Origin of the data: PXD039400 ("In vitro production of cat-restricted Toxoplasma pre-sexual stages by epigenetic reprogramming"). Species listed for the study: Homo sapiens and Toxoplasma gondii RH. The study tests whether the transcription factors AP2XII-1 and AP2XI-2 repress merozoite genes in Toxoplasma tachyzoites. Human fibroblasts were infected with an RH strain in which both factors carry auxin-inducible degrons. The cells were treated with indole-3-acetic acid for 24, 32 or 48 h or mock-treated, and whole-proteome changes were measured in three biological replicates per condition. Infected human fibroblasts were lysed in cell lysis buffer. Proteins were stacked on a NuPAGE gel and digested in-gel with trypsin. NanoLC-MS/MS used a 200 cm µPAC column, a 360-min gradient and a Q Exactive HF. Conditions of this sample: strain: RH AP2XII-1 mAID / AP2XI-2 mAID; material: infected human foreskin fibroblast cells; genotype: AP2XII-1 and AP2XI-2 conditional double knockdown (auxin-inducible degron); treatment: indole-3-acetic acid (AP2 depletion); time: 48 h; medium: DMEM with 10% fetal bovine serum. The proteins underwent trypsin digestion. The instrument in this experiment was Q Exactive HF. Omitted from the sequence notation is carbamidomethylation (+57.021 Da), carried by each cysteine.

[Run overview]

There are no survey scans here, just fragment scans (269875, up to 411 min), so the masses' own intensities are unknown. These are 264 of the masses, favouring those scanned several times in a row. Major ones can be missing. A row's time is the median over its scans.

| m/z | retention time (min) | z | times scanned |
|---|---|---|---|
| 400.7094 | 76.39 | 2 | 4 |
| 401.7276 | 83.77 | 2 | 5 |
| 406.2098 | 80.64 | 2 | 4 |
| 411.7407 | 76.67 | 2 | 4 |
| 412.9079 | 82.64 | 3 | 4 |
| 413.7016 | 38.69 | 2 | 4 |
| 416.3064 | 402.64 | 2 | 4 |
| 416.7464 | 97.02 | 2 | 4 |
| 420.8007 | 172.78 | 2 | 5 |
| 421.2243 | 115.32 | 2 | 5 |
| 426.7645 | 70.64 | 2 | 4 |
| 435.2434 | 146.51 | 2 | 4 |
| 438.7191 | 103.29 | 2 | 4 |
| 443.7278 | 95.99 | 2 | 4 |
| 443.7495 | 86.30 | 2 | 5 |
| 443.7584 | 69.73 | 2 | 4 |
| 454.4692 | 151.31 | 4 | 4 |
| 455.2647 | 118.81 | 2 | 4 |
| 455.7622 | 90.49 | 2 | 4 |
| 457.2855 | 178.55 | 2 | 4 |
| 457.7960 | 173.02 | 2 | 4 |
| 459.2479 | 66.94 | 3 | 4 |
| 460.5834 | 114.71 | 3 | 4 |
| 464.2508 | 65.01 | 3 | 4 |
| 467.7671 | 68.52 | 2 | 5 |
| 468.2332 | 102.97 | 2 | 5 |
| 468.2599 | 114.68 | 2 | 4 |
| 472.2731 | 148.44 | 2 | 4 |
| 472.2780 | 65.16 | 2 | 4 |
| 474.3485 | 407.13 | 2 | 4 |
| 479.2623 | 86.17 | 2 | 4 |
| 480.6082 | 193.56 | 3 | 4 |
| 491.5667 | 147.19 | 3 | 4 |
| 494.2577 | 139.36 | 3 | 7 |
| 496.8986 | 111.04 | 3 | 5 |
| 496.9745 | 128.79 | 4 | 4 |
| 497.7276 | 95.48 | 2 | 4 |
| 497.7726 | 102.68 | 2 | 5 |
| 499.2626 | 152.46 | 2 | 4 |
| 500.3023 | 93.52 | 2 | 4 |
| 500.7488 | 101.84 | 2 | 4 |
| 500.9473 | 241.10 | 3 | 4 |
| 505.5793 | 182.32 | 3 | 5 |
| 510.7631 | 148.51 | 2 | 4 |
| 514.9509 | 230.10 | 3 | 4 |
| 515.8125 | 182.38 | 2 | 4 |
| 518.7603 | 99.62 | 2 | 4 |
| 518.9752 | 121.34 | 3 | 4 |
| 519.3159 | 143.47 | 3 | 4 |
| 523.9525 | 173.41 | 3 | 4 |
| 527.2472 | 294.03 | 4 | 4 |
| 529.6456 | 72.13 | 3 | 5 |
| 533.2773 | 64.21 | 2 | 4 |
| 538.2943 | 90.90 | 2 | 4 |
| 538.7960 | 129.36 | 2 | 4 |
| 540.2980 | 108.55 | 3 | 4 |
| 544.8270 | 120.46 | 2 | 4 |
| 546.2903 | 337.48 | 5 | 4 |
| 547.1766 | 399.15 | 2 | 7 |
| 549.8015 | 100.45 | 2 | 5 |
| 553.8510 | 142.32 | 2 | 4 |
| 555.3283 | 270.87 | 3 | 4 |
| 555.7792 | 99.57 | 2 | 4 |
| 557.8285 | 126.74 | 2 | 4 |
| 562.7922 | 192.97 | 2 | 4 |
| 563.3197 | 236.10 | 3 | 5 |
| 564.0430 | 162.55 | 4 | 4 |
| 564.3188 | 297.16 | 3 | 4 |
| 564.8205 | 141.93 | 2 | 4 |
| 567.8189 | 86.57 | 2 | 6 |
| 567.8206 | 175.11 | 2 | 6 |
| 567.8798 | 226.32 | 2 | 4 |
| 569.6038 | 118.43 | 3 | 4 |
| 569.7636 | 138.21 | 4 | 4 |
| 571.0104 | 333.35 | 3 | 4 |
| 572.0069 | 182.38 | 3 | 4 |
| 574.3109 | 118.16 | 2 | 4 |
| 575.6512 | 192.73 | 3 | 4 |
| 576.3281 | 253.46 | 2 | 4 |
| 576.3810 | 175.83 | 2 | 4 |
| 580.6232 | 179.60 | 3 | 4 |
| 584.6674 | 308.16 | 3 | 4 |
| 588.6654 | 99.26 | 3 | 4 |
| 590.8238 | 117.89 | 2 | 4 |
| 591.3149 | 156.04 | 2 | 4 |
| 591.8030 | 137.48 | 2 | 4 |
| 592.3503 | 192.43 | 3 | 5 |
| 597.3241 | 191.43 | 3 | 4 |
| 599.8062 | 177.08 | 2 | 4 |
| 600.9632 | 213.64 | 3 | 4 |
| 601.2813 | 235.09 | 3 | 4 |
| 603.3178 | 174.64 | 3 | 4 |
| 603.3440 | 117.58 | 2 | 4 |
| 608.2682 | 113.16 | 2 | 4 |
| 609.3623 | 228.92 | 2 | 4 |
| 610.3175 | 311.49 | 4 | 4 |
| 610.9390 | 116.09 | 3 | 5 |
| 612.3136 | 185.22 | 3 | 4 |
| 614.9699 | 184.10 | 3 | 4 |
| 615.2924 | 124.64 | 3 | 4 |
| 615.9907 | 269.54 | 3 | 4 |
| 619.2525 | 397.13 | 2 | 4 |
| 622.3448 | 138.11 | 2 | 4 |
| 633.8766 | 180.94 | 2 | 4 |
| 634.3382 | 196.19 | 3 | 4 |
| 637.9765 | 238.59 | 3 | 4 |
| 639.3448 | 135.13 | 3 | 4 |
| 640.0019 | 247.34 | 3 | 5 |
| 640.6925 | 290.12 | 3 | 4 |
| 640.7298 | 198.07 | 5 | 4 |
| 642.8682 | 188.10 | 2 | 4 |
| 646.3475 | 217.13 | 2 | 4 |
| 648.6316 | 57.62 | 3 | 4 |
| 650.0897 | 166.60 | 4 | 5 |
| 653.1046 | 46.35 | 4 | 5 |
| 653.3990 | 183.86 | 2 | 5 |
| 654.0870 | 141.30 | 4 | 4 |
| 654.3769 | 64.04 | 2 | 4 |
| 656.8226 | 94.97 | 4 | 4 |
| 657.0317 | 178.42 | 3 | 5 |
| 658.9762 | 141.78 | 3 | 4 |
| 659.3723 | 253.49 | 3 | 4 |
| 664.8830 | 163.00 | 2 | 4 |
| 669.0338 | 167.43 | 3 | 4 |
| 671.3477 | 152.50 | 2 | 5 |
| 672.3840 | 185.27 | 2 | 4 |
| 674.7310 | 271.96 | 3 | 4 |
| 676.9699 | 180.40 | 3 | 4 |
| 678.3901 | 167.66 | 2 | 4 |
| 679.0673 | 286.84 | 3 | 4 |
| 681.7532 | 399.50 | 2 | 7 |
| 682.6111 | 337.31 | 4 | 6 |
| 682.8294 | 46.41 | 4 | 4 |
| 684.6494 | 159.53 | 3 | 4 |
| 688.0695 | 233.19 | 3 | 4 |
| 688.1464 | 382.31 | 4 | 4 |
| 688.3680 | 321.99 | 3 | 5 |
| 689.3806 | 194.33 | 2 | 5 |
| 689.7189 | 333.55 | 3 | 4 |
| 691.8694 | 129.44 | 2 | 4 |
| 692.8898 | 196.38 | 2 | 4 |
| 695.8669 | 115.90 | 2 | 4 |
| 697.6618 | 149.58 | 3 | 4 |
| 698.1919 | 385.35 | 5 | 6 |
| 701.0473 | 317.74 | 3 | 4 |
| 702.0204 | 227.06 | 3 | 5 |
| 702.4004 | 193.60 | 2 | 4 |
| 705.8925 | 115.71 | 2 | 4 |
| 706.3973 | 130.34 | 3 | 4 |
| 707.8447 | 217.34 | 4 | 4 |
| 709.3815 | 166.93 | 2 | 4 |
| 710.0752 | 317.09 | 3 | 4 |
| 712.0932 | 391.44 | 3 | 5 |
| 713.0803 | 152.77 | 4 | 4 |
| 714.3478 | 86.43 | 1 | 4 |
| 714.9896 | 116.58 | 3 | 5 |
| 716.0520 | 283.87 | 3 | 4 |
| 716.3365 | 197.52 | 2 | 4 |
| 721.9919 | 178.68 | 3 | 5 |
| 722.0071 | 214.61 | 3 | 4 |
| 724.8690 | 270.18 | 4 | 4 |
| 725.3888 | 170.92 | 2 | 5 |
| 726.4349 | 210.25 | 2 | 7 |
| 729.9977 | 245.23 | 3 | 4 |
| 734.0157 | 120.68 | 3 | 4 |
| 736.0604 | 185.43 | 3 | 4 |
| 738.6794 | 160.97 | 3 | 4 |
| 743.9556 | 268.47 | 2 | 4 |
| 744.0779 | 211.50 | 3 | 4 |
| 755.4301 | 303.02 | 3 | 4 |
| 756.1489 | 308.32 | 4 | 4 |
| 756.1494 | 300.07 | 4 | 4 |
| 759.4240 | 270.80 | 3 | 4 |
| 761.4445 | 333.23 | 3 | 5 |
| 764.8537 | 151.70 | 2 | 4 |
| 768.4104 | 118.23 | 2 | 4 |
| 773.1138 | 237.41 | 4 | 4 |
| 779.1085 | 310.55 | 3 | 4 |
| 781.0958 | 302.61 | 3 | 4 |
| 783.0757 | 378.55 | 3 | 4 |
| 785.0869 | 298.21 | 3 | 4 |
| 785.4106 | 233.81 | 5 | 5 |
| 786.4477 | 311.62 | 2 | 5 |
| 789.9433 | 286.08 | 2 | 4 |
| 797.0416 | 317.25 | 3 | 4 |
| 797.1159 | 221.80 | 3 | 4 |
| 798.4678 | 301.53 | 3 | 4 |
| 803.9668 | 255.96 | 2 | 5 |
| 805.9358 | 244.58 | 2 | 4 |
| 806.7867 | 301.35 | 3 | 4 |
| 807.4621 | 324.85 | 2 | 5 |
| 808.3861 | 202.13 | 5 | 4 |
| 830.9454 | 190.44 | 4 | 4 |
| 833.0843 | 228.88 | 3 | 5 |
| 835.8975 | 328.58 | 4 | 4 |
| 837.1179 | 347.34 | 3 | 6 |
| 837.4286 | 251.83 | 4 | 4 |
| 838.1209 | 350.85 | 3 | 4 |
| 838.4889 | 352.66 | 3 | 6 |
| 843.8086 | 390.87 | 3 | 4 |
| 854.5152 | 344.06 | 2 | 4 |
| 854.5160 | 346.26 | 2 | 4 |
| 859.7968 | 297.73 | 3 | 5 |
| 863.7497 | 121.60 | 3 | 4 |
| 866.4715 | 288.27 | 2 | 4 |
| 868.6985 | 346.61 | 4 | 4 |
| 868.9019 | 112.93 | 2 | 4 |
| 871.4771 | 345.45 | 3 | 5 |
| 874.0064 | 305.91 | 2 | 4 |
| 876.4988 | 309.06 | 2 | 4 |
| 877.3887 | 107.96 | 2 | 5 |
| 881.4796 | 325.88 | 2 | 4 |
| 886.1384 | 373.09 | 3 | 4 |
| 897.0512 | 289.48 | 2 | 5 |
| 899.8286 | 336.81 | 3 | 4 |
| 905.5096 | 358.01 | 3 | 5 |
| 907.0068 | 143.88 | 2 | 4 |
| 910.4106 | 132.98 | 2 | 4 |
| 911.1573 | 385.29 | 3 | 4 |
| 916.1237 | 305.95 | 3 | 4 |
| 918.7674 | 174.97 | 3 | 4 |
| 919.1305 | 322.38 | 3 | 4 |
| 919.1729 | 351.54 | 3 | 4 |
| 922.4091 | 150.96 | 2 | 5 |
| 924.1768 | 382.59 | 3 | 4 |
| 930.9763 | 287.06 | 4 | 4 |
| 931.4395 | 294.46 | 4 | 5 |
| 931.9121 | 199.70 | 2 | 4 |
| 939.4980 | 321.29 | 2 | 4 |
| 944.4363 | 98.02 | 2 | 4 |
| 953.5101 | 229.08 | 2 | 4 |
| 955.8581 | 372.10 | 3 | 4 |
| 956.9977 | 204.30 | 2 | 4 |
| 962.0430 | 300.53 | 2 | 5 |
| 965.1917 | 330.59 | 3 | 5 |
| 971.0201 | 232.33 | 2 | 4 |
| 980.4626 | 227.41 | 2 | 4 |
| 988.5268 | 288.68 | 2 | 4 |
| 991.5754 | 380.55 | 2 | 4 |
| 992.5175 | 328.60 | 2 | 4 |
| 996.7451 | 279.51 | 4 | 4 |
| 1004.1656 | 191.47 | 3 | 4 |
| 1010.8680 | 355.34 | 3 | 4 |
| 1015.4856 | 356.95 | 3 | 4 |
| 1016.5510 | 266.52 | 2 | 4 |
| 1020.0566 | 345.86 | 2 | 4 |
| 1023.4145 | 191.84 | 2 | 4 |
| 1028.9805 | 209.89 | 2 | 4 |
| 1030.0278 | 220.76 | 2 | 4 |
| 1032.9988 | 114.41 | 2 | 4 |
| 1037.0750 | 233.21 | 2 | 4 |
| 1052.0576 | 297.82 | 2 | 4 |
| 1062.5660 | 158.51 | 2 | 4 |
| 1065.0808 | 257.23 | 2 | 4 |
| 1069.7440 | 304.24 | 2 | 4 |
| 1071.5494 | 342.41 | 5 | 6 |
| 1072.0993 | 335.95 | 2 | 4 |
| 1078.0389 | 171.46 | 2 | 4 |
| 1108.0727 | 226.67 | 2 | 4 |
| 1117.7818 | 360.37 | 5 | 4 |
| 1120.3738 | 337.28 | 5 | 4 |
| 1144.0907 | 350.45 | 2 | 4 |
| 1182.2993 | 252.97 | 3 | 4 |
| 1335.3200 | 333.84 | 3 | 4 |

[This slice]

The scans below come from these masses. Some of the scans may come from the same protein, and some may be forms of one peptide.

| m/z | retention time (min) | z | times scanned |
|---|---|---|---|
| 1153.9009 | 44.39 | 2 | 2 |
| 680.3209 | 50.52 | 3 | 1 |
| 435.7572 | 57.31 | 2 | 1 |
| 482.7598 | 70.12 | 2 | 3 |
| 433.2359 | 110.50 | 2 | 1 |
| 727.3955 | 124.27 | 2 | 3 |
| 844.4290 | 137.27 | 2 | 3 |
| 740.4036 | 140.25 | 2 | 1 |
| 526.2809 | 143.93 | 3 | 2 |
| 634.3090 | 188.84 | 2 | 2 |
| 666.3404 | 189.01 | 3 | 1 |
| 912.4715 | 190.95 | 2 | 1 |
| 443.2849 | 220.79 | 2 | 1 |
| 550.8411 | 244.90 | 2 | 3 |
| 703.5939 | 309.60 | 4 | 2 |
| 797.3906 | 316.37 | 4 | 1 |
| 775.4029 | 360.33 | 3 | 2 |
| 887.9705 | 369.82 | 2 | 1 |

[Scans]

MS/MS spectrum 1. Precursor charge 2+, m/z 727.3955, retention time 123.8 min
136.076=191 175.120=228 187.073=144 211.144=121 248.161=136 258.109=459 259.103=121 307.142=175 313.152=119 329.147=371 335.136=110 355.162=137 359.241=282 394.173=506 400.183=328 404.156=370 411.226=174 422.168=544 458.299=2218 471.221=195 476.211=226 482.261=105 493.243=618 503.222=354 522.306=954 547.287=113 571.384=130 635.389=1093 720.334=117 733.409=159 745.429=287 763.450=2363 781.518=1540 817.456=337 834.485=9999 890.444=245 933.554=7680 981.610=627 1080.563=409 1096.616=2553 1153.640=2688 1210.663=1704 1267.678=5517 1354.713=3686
Peak assignments:
m/z 136.076: Imm-Y
m/z 175.120: y(1)
m/z 259.103: internal-SGGG
m/z 335.136: internal-GGGY
m/z 359.241: y(3)
m/z 503.222: b(6)-H2O
m/z 522.306: y(4)
m/z 635.389: y(5)
m/z 763.450: y(6)
m/z 817.456: y(7)-NH3
m/z 834.485: y(7)
m/z 933.554: y(8)
m/z 1096.616: y(9)
m/z 1153.640: y(10)
m/z 1210.663: y(11)
m/z 1267.678: y(12)
m/z 1354.713: y(13)
Candidate peptides:
  VSGGGYVAQIYAIR | very high
From: Ribosomal protein RPS16 (TGVEG_263040, B6KC70, Toxoplasma gondii)
Further peaks fit a co-eluting peptide: DAAAAAAEPLIPLTK [z=2] - b(2) 187.073, y(2) 248.161, b(3) 258.109, b(4) 329.147, b(5) 400.183, y(4) 458.299, b(6) 471.221, y(5) 571.384, y(7) 781.518

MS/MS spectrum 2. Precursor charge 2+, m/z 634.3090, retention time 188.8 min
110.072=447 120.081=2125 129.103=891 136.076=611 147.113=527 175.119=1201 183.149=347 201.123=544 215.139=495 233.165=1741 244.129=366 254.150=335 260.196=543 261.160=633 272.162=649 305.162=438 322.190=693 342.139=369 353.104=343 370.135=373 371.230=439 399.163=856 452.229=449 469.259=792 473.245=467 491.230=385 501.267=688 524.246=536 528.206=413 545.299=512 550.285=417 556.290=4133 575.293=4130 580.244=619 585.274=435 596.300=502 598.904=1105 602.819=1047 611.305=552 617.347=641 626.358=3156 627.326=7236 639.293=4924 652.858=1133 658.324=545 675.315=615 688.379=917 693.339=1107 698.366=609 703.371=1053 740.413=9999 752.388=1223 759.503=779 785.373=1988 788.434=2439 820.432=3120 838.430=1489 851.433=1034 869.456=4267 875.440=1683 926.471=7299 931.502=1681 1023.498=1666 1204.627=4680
Peak assignments:
m/z 120.081: Imm-F
m/z 175.119: y(1)
m/z 254.150: internal-LAS-H2O
m/z 272.162: internal-LAS
m/z 305.162: y(2)-NH3
m/z 322.190: y(2)
m/z 342.139: b(3)
m/z 399.163: b(4)
m/z 452.229: y(3)-NH3
m/z 469.259: y(3)
m/z 528.206: b(5)
m/z 556.290: y(4)
m/z 627.326: y(5)
m/z 740.413: y(6)
m/z 851.433: y(7)-H2O
m/z 869.456: y(7)
m/z 926.471: y(8)
m/z 1023.498: y(9)-NH3
Candidate peptides:
  [Acetyl]-ANNGELASFFR | very high
From: Maf family protein (BN1205_090850, B9PNA8, Toxoplasma gondii)

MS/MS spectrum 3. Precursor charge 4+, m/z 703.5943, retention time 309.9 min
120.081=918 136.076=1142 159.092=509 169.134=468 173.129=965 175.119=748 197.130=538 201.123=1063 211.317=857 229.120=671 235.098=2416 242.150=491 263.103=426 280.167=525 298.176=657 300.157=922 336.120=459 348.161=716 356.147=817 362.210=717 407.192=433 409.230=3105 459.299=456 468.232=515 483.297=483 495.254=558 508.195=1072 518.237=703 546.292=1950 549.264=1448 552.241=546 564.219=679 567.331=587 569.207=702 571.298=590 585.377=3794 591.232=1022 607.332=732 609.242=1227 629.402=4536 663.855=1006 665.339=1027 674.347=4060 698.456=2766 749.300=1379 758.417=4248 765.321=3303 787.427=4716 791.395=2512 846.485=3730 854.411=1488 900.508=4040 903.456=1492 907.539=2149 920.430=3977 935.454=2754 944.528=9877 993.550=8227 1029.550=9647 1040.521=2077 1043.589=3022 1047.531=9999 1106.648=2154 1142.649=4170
Peak assignments:
m/z 136.076: Imm-Y
m/z 175.119: y(1)
m/z 336.120: internal-YGD
m/z 348.161: b(3)
m/z 356.147: internal-PEE
m/z 409.230: y(3)
m/z 508.195: b(4)
m/z 546.292: y(4)
m/z 591.232: b(5)-H2O
m/z 609.242: b(5)
m/z 674.347: y(5)
m/z 787.427: y(6)
m/z 900.508: y(7)
m/z 1029.550: y(8)
m/z 1142.649: y(9)
Candidate peptides:
  SM[Oxidation]LCTPEEASLYGDVLELLQHPHR | high
From: Protein HGH1 C-terminal domain-containing protein (TGVEG_222192, V4ZCK1, Toxoplasma gondii)

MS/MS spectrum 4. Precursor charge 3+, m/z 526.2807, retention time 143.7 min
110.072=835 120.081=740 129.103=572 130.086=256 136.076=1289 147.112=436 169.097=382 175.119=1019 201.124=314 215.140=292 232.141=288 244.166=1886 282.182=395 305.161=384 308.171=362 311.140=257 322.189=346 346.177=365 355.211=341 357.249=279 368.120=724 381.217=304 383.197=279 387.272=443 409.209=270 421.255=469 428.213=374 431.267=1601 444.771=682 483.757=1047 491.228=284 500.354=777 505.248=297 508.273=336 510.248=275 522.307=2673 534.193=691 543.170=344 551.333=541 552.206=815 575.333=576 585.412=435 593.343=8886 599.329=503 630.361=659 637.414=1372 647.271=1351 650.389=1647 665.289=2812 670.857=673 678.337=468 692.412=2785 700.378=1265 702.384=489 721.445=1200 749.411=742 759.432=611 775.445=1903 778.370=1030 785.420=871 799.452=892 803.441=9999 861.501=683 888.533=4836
Peak assignments:
m/z 110.072: Imm-H
m/z 129.103: y(1)-H2O
m/z 130.086: y(1)-NH3
m/z 147.112: y(1)
m/z 355.211: y(3)
m/z 368.120: b(3)
m/z 534.193: b(5)-H2O
m/z 552.206: b(5)
m/z 599.329: y(5)
m/z 647.271: b(6)-H2O
m/z 665.289: b(6)
m/z 700.378: y(6)
m/z 778.370: b(7)
m/z 799.452: y(7)
Candidate peptides:
  HDDPSILVTMIAHK | very high
From: Maf family protein (BN1205_090850, B9PNA8, Toxoplasma gondii)

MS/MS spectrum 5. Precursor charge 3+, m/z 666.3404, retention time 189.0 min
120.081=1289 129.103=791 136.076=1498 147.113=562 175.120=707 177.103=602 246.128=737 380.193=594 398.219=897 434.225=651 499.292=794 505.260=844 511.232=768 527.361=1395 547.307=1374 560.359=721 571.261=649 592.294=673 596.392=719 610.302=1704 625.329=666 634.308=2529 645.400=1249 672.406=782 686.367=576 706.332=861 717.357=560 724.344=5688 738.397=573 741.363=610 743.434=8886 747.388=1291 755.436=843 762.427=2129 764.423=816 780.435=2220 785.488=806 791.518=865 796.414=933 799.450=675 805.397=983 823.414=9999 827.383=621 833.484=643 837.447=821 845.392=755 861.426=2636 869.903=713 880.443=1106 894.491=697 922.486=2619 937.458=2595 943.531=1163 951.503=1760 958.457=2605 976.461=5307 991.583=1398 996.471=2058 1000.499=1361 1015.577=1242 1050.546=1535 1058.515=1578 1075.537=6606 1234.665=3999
Peak assignments:
m/z 129.103: y(1)-H2O
m/z 147.113: y(1)
m/z 380.193: b(3)
m/z 505.260: y(4)
m/z 511.232: b(4)
m/z 592.294: b(5)-H2O
m/z 610.302: b(5)
m/z 634.308: y(5)
m/z 706.332: b(6)-H2O
m/z 724.344: b(6)
m/z 747.388: y(6)
m/z 805.397: b(7)-H2O
m/z 823.414: b(7)
m/z 861.426: y(7)
m/z 894.491: a(8)
m/z 922.486: b(8)
m/z 958.457: y(8)-H2O
m/z 976.461: y(8)
m/z 1058.515: y(9)-NH3
m/z 1075.537: y(9)
Candidate peptides:
  ELHMVNVVVDNLEEQTK | very high
From: Protein HGH1 C-terminal domain-containing protein (TGVEG_222192, V4ZCK1, Toxoplasma gondii)

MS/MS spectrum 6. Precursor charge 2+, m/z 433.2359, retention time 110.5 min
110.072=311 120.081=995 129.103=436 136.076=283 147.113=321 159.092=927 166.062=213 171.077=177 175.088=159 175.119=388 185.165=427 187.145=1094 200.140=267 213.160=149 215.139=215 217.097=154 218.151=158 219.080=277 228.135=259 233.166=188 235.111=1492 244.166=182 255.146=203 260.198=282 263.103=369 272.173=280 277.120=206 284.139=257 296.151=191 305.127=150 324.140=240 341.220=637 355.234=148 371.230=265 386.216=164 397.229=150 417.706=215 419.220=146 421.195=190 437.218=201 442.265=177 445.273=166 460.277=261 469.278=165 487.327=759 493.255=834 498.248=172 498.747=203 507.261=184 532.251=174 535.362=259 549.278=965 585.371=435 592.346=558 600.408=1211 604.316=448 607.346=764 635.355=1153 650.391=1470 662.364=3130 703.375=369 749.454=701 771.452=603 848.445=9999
Peak assignments: none made
Candidate peptides: unknown

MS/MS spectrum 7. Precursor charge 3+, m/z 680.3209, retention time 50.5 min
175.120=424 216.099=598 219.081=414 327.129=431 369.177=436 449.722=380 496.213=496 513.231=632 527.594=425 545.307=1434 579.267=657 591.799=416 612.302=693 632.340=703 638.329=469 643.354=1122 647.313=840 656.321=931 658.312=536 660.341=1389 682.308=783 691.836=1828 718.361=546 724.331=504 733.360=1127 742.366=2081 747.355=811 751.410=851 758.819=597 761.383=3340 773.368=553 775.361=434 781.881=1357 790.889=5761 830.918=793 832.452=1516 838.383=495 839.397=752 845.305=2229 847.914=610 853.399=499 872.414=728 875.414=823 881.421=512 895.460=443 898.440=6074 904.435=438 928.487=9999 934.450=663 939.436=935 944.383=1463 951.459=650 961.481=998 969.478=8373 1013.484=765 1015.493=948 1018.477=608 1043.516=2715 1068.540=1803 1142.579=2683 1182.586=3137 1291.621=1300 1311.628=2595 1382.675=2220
Peak assignments:
m/z 175.120: y(1)
m/z 216.099: b(2)
m/z 327.129: b(3)-H2O
m/z 449.722: y(8)²⁺
m/z 513.231: internal-PTAEN
m/z 545.307: y(5)
m/z 591.799: y(11)²⁺
m/z 612.302: internal-PTAENV
m/z 647.313: y(12)-H2O²⁺
m/z 656.321: y(12)²⁺
m/z 660.341: y(6)
m/z 691.836: y(13)²⁺
m/z 733.360: y(14)-H2O²⁺
m/z 742.366: y(14)²⁺
m/z 761.383: y(7)
m/z 781.881: y(15)-H2O²⁺
m/z 790.889: y(15)²⁺
m/z 839.397: y(16)-NH3²⁺
m/z 847.914: y(16)²⁺
m/z 881.421: y(8)-NH3
m/z 898.440: y(8)
m/z 951.459: y(9)-H2O
m/z 969.478: y(9)
m/z 1068.540: y(10)
m/z 1182.586: y(11)
m/z 1311.628: y(12)
m/z 1382.675: y(13)
Candidate peptides:
  NTENPTAENVAHTDAEVAR | very high
From: Protein HGH1 C-terminal domain-containing protein (TGVEG_222192, V4ZCK1, Toxoplasma gondii)

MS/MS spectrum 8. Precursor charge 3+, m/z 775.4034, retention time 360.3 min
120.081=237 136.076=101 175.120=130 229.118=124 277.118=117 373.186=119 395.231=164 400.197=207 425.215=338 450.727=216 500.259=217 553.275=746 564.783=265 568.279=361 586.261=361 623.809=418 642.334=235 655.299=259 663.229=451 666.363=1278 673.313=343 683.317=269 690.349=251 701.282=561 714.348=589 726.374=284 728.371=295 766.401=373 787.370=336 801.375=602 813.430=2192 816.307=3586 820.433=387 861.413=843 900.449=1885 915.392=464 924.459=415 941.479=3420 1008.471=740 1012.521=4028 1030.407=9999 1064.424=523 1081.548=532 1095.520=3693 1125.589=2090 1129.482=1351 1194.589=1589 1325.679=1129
Peak assignments:
m/z 120.081: Imm-F
m/z 136.076: Imm-Y
m/z 175.120: y(1)
m/z 425.215: y(3)
m/z 553.275: y(4)
m/z 655.299: b(7)-H2O
m/z 666.363: y(5)
m/z 673.313: b(7)
m/z 801.375: b(8)
m/z 813.430: y(6)
m/z 900.449: b(9)
m/z 924.459: y(7)-NH3
m/z 941.479: y(7)
m/z 1012.521: y(8)
m/z 1125.589: y(9)
m/z 1325.679: y(11)
Candidate peptides:
  ISSQGEAQVVEALAQFLQYSR | very high
From: GRAM domain-containing protein (BN1205_095930, A0A125YK24, Toxoplasma gondii)

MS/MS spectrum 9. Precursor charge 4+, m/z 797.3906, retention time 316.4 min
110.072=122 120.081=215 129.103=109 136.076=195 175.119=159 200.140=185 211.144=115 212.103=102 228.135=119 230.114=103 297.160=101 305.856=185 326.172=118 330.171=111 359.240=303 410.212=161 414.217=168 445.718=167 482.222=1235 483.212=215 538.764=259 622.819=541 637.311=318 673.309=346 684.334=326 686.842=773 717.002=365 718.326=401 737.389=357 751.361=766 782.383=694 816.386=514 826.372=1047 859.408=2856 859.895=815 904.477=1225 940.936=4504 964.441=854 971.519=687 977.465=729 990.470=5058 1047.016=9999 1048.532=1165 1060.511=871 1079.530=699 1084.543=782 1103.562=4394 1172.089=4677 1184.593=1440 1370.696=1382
Peak assignments:
m/z 110.072: Imm-H
m/z 136.076: Imm-Y
m/z 175.119: y(1)
m/z 230.114: a(2)
m/z 359.240: y(3)
m/z 482.222: b(4)-H2O
m/z 483.212: b(4)-NH3
m/z 538.764: b(9)-H2O²⁺
m/z 686.842: y(11)²⁺
m/z 718.326: y(6)
m/z 751.361: y(12)²⁺
m/z 826.372: b(7)-H2O
m/z 859.408: y(14)²⁺
m/z 940.936: y(15)²⁺
m/z 990.470: y(16)²⁺
m/z 1047.016: y(17)²⁺
m/z 1103.562: y(18)²⁺
m/z 1172.089: y(19)²⁺
Candidate peptides:
  QEIENMVHILVYSEEELRQQDEDLAR | high
From: Protein HGH1 C-terminal domain-containing protein (TGVEG_222192, V4ZCK1, Toxoplasma gondii)

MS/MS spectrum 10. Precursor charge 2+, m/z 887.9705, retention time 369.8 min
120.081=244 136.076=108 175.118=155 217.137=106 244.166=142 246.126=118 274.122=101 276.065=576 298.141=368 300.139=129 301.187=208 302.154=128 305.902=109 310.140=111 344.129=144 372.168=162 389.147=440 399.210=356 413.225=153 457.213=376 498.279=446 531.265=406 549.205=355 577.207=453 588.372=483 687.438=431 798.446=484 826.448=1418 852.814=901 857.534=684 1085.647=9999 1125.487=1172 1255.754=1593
Peak assignments:
m/z 246.126: internal-CL-CO
m/z 274.122: internal-CL
m/z 276.065: b(2)
m/z 300.139: internal-PMA
m/z 302.154: internal-LMG
m/z 389.147: b(3)
m/z 577.207: b(5)
m/z 588.372: y(5)
m/z 687.438: y(6)
m/z 857.534: y(8)
m/z 1085.647: y(10)
m/z 1255.754: y(12)
Candidate peptides:
  DCLMGLPMAVVSQLIK | very high
From: Maf family protein (BN1205_090850, B9PNA8, Toxoplasma gondii)

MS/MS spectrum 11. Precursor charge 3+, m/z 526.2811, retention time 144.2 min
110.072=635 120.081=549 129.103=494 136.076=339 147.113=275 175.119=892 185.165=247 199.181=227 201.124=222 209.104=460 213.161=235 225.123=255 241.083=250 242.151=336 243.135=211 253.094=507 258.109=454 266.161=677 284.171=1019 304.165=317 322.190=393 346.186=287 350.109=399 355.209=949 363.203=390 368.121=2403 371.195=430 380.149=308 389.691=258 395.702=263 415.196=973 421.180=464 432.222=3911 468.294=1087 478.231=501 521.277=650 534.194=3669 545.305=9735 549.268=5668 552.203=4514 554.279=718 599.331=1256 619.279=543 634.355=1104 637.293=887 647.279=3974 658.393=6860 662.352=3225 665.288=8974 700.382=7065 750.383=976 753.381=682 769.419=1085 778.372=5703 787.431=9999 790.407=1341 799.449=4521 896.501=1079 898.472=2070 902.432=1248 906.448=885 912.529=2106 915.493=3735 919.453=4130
The same precursor as scan 4. The peaks in common include scan 4's b(5), b(6), b(7), y(1), y(3), y(5), y(6) and y(7).
Peak assignments:
m/z 110.072: Imm-H
m/z 129.103: y(1)-H2O
m/z 147.113: y(1)
m/z 185.165: internal-LV-CO
m/z 201.124: internal-SI
m/z 209.104: internal-AH
m/z 213.161: internal-LV
m/z 253.094: b(2)
m/z 266.161: y(2)-H2O
m/z 284.171: y(2)
m/z 350.109: b(3)-H2O
m/z 355.209: y(3)
m/z 368.121: b(3)
m/z 389.691: b(7)²⁺
m/z 468.294: y(4)
m/z 534.194: b(5)-H2O
m/z 552.203: b(5)
m/z 599.331: y(5)
m/z 637.293: a(6)
m/z 647.279: b(6)-H2O
m/z 665.288: b(6)
m/z 700.382: y(6)
m/z 750.383: a(7)
m/z 778.372: b(7)
m/z 799.449: y(7)
m/z 912.529: y(8)
Candidate peptides:
  HDDPSILVTMIAHK | very high
From: Maf family protein (BN1205_090850, B9PNA8, Toxoplasma gondii)
Further peaks fit a co-eluting peptide: KYADALQEIIQER [z=3] - y(1) 175.119, b(3) 363.203, y(3) 432.222, b(4) 478.231, y(4) 545.305, b(5) 549.268, y(5) 658.393, b(6) 662.352, y(6) 787.431, b(7) 790.407, y(7) 915.493, b(8) 919.453

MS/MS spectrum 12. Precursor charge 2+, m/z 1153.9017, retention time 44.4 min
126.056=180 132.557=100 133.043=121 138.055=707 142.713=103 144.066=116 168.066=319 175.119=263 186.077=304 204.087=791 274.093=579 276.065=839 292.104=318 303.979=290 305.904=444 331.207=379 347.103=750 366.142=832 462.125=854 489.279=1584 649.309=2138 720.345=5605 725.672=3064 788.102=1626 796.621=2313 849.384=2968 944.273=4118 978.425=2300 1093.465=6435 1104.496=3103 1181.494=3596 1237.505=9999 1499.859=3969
Peak assignments:
m/z 133.043: a(1)
m/z 175.119: y(1)
m/z 276.065: b(2)
m/z 331.207: y(3)
m/z 347.103: b(3)
m/z 462.125: b(4)
m/z 489.279: y(5)
m/z 649.309: y(6)
m/z 720.345: y(7)
m/z 849.384: y(8)
m/z 978.425: y(9)
m/z 1093.465: y(10)
m/z 1237.505: y(12)
Candidate peptides:
  CDADADCM[Oxidation]DGSDEEACGTGVR | very high
From: Prolow-density lipoprotein receptor-related protein 1 (LRP1, Q07954, Homo sapiens)

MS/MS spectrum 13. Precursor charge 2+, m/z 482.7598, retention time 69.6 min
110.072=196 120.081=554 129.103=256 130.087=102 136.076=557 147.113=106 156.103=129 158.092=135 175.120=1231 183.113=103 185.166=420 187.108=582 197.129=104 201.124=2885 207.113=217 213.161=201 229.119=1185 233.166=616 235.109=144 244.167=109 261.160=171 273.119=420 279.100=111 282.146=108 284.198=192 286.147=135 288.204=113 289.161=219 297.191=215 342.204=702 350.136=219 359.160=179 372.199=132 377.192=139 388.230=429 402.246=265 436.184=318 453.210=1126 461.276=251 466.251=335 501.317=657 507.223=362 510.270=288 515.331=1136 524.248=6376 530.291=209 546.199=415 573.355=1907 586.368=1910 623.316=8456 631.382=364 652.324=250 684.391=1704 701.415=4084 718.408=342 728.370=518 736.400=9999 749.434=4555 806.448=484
Peak assignments:
m/z 136.076: Imm-Y
m/z 158.092: y(1)-NH3
m/z 175.120: y(1)
m/z 185.166: internal-LV-CO
m/z 201.124: a(2)
m/z 207.113: internal-AY-CO
m/z 213.161: internal-LV
m/z 229.119: b(2)
m/z 235.109: internal-AY
m/z 273.119: y(2)-NH3
m/z 279.100: internal-YD
m/z 284.198: internal-LVA
m/z 342.204: b(3)
m/z 350.136: internal-AYD
m/z 436.184: y(3)-NH3
m/z 453.210: y(3)
m/z 507.223: y(4)-NH3
m/z 524.248: y(4)
m/z 623.316: y(5)
m/z 736.400: y(6)
Candidate peptides:
  DILVAYDR | very high
From: Ribosomal protein RPS16 (TGVEG_263040, B6KC70, Toxoplasma gondii)

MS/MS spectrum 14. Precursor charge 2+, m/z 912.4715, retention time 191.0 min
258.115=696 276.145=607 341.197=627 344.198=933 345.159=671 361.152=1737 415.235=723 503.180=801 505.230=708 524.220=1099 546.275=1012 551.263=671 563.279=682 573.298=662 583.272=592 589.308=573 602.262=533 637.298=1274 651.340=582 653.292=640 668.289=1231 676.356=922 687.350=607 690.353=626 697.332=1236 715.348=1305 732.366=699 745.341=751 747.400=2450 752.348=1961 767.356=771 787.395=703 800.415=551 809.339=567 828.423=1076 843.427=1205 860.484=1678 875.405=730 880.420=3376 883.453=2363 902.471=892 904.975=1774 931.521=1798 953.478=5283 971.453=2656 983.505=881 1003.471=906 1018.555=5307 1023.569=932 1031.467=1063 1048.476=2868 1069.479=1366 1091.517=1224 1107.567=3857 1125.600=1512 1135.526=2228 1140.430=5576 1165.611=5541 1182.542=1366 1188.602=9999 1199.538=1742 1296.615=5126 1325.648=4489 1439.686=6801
Peak assignments:
m/z 563.279: y(5)
m/z 676.356: y(6)
m/z 747.400: y(7)
m/z 860.484: y(8)
m/z 875.405: b(8)-H2O
m/z 931.521: y(9)
m/z 1018.555: y(10)
m/z 1165.611: y(11)
m/z 1325.648: y(12)
m/z 1439.686: y(13)
Candidate peptides:
  SVVVNCFSALALTETGR | very high
From: Protein HGH1 C-terminal domain-containing protein (TGVEG_222192, V4ZCK1, Toxoplasma gondii)

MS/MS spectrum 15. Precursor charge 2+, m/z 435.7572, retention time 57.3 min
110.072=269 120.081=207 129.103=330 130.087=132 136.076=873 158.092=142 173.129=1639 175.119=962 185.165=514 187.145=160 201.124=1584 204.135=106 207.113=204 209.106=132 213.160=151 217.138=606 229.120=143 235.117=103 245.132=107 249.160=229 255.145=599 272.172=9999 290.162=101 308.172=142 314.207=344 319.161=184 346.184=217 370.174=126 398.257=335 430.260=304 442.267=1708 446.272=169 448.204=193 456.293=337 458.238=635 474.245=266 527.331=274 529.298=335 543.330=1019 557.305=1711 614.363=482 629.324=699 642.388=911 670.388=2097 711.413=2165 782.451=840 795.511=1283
Peak assignments:
m/z 158.092: y(1)-NH3
m/z 173.129: a(2)
m/z 175.119: y(1)
m/z 185.165: internal-IV-CO
m/z 201.124: b(2)
m/z 213.160: internal-IV
m/z 255.145: y(2)-NH3
m/z 272.172: y(2)
m/z 314.207: b(3)
m/z 370.174: y(3)-NH3
m/z 458.238: y(4)
m/z 557.305: y(5)
m/z 670.388: y(6)
Candidate peptides:
  SLIVADPR | moderate
From: Ribosomal protein RPS16 (TGVEG_263040, B6KC70, Toxoplasma gondii), if the peptide is right
Further peaks fit a co-eluting peptide: TDGIHAPSAALPR [z=3] - y(4) 456.293, y(5) 527.331, y(6) 614.363, y(7) 711.413, y(8) 782.451

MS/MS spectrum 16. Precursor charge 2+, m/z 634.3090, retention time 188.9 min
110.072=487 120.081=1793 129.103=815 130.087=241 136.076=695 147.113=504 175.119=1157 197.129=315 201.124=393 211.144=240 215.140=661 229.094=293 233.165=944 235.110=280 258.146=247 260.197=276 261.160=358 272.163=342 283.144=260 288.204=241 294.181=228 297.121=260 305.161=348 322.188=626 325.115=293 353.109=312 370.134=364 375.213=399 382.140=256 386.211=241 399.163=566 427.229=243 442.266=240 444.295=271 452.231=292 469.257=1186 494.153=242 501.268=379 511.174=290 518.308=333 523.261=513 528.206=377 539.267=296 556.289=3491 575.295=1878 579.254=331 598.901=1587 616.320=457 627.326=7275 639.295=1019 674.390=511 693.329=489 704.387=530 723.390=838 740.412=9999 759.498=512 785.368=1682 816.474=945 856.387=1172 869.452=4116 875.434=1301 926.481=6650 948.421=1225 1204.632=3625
The same precursor as scan 2 and at about the same time. The peaks in common include scan 2's y(1), y(2), y(3), y(4), y(5), y(6), y(7) and y(8).
Peak assignments:
m/z 120.081: Imm-F
m/z 175.119: y(1)
m/z 229.094: internal-NN
m/z 235.110: internal-SF
m/z 272.163: internal-LAS
m/z 305.161: y(2)-NH3
m/z 322.188: y(2)
m/z 325.115: b(3)-NH3
m/z 382.140: b(4)-NH3
m/z 399.163: b(4)
m/z 452.231: y(3)-NH3
m/z 469.257: y(3)
m/z 528.206: b(5)
m/z 539.267: y(4)-NH3
m/z 556.289: y(4)
m/z 627.326: y(5)
m/z 723.390: y(6)-NH3
m/z 740.412: y(6)
m/z 869.452: y(7)
m/z 926.481: y(8)
Candidate peptides:
  [Acetyl]-ANNGELASFFR | very high
From: Maf family protein (BN1205_090850, B9PNA8, Toxoplasma gondii)

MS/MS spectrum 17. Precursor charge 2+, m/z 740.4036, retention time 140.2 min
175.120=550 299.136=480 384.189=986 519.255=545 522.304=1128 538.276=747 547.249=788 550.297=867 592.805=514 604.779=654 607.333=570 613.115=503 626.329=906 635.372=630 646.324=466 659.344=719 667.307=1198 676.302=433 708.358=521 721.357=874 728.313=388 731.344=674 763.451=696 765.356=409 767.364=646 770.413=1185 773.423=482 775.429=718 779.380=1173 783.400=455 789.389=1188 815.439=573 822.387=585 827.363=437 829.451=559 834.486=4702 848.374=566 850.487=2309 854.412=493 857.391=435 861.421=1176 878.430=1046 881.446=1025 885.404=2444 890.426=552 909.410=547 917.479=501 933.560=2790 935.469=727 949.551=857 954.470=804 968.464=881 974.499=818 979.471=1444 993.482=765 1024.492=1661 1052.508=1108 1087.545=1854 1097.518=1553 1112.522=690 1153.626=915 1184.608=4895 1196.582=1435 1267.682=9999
Relative to scan 1, the neutral mass is about 26.02 Da heavier. The peaks in common include that scan's y(1), y(4), y(6), y(7), y(8), y(10) and y(12).
Peak assignments:
m/z 175.120: y(1)
m/z 384.189: b(5)
m/z 519.255: a(6)
m/z 522.304: y(4)
m/z 547.249: b(6)
m/z 646.324: b(7)
m/z 763.451: y(6)
m/z 834.486: y(7)
m/z 933.560: y(8)
m/z 1153.626: y(10)
m/z 1267.682: y(12)
Candidate peptides:
  [Delta:H(2)C(2)]-VSGGGYVAQIYAIR | high
From: Ribosomal protein RPS16 (TGVEG_263040, B6KC70, Toxoplasma gondii)

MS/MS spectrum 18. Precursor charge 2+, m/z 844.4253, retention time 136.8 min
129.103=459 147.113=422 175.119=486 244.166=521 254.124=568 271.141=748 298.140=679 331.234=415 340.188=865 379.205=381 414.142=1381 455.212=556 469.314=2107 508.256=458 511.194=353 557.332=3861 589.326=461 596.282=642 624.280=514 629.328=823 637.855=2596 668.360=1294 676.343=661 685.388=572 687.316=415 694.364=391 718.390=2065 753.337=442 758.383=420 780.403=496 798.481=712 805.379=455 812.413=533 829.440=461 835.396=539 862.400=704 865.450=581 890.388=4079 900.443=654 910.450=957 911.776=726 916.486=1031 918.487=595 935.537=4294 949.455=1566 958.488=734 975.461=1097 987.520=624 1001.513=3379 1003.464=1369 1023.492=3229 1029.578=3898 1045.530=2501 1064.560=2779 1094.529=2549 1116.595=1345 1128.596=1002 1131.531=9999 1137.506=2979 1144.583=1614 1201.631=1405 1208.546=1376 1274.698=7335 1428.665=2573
Peak assignments:
m/z 129.103: y(1)-H2O
m/z 147.113: y(1)
m/z 298.140: internal-PEA
m/z 331.234: y(3)
m/z 340.188: internal-PLE
m/z 414.142: b(4)
m/z 511.194: b(5)
m/z 557.332: y(5)
m/z 589.326: y(10)²⁺
m/z 596.282: a(6)
m/z 624.280: b(6)
m/z 637.855: y(11)²⁺
m/z 668.360: y(6)-NH3
m/z 685.388: y(6)
m/z 718.390: internal-PLEHLQ
m/z 753.337: b(7)
m/z 798.481: y(7)
m/z 890.388: b(8)
m/z 918.487: y(8)-NH3
m/z 935.537: y(8)
m/z 1003.464: b(9)
m/z 1064.560: y(9)
m/z 1131.531: b(10)
m/z 1274.698: y(11)
m/z 1428.665: b(13)
Candidate peptides:
  VN[Ammonia-loss]GCPLEHLQPEALK | moderate
From: Ribosomal protein RPS16 (TGVEG_263040, B6KC70, Toxoplasma gondii), if the peptide is right

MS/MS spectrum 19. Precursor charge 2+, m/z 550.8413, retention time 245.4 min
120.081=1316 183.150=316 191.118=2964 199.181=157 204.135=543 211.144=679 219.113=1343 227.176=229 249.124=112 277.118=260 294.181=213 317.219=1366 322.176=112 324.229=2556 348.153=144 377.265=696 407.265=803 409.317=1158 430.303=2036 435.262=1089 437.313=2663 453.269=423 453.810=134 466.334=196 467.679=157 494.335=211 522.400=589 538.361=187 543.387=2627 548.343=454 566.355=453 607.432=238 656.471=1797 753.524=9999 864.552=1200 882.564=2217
Peak assignments:
m/z 120.081: Imm-F
m/z 183.150: internal-PL-CO
m/z 191.118: a(2)
m/z 199.181: internal-LL-CO
m/z 204.135: y(2)
m/z 211.144: internal-PL
m/z 219.113: b(2)
m/z 227.176: internal-LL
m/z 249.124: internal-FE-CO
m/z 277.118: internal-FE
m/z 317.219: y(3)
m/z 324.229: internal-PLL
m/z 348.153: b(3)
m/z 377.265: y(7)²⁺
m/z 430.303: y(4)
m/z 437.313: internal-PLLL
m/z 453.269: internal-EPLL
m/z 543.387: y(5)
m/z 656.471: y(6)
m/z 753.524: y(7)
m/z 864.552: y(8)-H2O
m/z 882.564: y(8)
Candidate peptides:
  AFEPLLLLGK | very high
From: Ribosomal protein RPS16 (TGVEG_263040, B6KC70, Toxoplasma gondii)

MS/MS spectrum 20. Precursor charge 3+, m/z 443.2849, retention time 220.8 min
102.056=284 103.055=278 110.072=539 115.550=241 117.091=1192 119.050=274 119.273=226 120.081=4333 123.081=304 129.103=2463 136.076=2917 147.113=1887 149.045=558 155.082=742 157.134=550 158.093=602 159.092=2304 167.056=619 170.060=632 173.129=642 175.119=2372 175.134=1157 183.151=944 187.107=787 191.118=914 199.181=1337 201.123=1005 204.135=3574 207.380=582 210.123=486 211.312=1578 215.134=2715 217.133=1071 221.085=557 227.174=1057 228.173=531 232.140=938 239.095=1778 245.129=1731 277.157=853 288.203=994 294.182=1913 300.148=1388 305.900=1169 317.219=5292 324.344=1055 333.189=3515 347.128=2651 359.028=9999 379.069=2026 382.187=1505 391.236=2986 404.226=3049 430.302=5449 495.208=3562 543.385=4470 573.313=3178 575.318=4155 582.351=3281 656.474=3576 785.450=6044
Compared with scan 19, this peptide measures about 227.16 Da heavier. Shared peaks include that scan's y(2), y(3), y(4), y(5) and y(6). Shifted by that mass: scan 19's b(3) to 575.318 (b(5) here).
Peak assignments:
m/z 102.056: Imm-E
m/z 120.081: Imm-F
m/z 129.103: y(1)-H2O
m/z 147.113: y(1)
m/z 187.107: y(2)-NH3
m/z 204.135: y(2)
m/z 228.173: b(2)
m/z 317.219: y(3)
m/z 430.302: y(4)
m/z 543.385: y(5)
m/z 575.318: b(5)
m/z 656.474: y(6)
m/z 785.450: b(7)
Candidate peptides:
  VKAFEPLLLLGK | very high
From: Ribosomal protein RPS16 (TGVEG_263040, B6KC70, Toxoplasma gondii)

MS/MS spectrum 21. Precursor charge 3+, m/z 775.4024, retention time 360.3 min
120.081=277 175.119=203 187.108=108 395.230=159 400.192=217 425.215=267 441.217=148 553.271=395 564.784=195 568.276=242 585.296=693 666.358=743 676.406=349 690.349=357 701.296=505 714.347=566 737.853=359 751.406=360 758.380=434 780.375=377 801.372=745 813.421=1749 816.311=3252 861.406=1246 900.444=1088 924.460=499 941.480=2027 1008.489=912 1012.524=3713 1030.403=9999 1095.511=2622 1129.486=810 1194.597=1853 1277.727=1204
The same precursor as scan 8 and at about the same time. The peaks in common include that scan's b(9), y(1), y(3), y(4), y(5), y(6), y(7) and y(8).
Peak assignments:
m/z 120.081: Imm-F
m/z 175.119: y(1)
m/z 425.215: y(3)
m/z 553.271: y(4)
m/z 666.358: y(5)
m/z 801.372: b(8)
m/z 813.421: y(6)
m/z 900.444: b(9)
m/z 924.460: y(7)-NH3
m/z 941.480: y(7)
m/z 1012.524: y(8)
Candidate peptides:
  ISSQGEAQVVEALAQFLQYSR | high
From: GRAM domain-containing protein (BN1205_095930, A0A125YK24, Toxoplasma gondii)

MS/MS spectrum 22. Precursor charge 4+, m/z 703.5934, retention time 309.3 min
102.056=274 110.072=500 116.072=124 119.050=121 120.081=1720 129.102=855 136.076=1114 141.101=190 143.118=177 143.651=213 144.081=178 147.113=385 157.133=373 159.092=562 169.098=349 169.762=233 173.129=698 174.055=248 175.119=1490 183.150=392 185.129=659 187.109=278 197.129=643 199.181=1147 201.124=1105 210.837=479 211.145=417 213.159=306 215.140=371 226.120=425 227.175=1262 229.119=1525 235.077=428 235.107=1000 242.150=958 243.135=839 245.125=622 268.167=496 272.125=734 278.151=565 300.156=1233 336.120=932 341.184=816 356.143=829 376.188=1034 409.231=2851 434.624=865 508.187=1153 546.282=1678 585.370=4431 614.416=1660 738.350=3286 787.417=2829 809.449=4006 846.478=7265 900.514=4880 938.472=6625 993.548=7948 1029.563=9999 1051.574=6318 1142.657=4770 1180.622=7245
Same precursor as scan 3. Recurring here: that scan's b(4), y(1), y(3), y(4), y(6), y(7), y(8) and y(9).
Peak assignments:
m/z 102.056: Imm-E
m/z 110.072: Imm-H
m/z 136.076: Imm-Y
m/z 175.119: y(1)
m/z 235.077: b(2)
m/z 272.125: internal-GDV
m/z 336.120: internal-YGD
m/z 356.143: internal-PEE
m/z 409.231: y(3)
m/z 508.187: b(4)
m/z 546.282: y(4)
m/z 787.417: y(6)
m/z 900.514: y(7)
m/z 1029.563: y(8)
m/z 1142.657: y(9)
Candidate peptides:
  SM[Oxidation]LCTPEEASLYGDVLELLQHPHR | high
From: Protein HGH1 C-terminal domain-containing protein (TGVEG_222192, V4ZCK1, Toxoplasma gondii)

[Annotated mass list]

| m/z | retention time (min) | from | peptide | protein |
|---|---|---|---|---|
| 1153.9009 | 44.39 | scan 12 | CDADADCM[Oxidation]DGSDEEACGTGVR | LRP1 |
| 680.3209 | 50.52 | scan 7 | NTENPTAENVAHTDAEVAR | Protein HGH1 C-terminal domain-containing protein (V4ZCK1) |
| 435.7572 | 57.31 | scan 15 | SLIVADPR (uncertain) | Ribosomal protein RPS16 (B6KC70), if the peptide is right |
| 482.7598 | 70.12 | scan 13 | DILVAYDR | Ribosomal protein RPS16 (B6KC70) |
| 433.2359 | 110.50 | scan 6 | unknown | - |
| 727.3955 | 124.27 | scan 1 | VSGGGYVAQIYAIR | Ribosomal protein RPS16 (B6KC70) |
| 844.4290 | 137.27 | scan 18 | VN[Ammonia-loss]GCPLEHLQPEALK (uncertain) | Ribosomal protein RPS16 (B6KC70), if the peptide is right |
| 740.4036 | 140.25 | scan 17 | [Delta:H(2)C(2)]-VSGGGYVAQIYAIR | Ribosomal protein RPS16 (B6KC70) |
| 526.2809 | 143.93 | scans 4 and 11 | HDDPSILVTMIAHK | Maf family protein (B9PNA8) |
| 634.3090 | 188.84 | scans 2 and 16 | [Acetyl]-ANNGELASFFR | Maf family protein (B9PNA8) |
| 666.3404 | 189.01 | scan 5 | ELHMVNVVVDNLEEQTK | Protein HGH1 C-terminal domain-containing protein (V4ZCK1) |
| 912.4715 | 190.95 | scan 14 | SVVVNCFSALALTETGR | Protein HGH1 C-terminal domain-containing protein (V4ZCK1) |
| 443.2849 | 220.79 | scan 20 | VKAFEPLLLLGK | Ribosomal protein RPS16 (B6KC70) |
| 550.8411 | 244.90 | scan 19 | AFEPLLLLGK | Ribosomal protein RPS16 (B6KC70) |
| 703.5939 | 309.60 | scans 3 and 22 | SM[Oxidation]LCTPEEASLYGDVLELLQHPHR | Protein HGH1 C-terminal domain-containing protein (V4ZCK1) |
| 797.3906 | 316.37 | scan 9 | QEIENMVHILVYSEEELRQQDEDLAR | Protein HGH1 C-terminal domain-containing protein (V4ZCK1) |
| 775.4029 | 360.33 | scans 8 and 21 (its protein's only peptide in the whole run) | ISSQGEAQVVEALAQFLQYSR | GRAM domain-containing protein (A0A125YK24) (rests on one peptide) |
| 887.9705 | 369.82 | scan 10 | DCLMGLPMAVVSQLIK | Maf family protein (B9PNA8) |

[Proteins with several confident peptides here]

- Scans 1, 13, 17, 19 and 20: 4 peptides of Ribosomal protein RPS16 (TGVEG_263040, B6KC70, Toxoplasma gondii). These scans cover residues 114-125, 137-150 and 175-182 of its 211 residues. Scans 15 and 18 may belong here too.
- Scans 2, 4, 10, 11 and 16: 3 peptides of Maf family protein (BN1205_090850, B9PNA8, Toxoplasma gondii). These scans cover residues 2-12, 50-63 and 227-242 of its 267 residues.
- Scans 3, 5, 7, 9, 14 and 22: 5 peptides of Protein HGH1 C-terminal domain-containing protein (TGVEG_222192, V4ZCK1, Toxoplasma gondii). These scans cover residues 4-27, 131-147, 464-482, 505-521 and 548-573 of its 593 residues.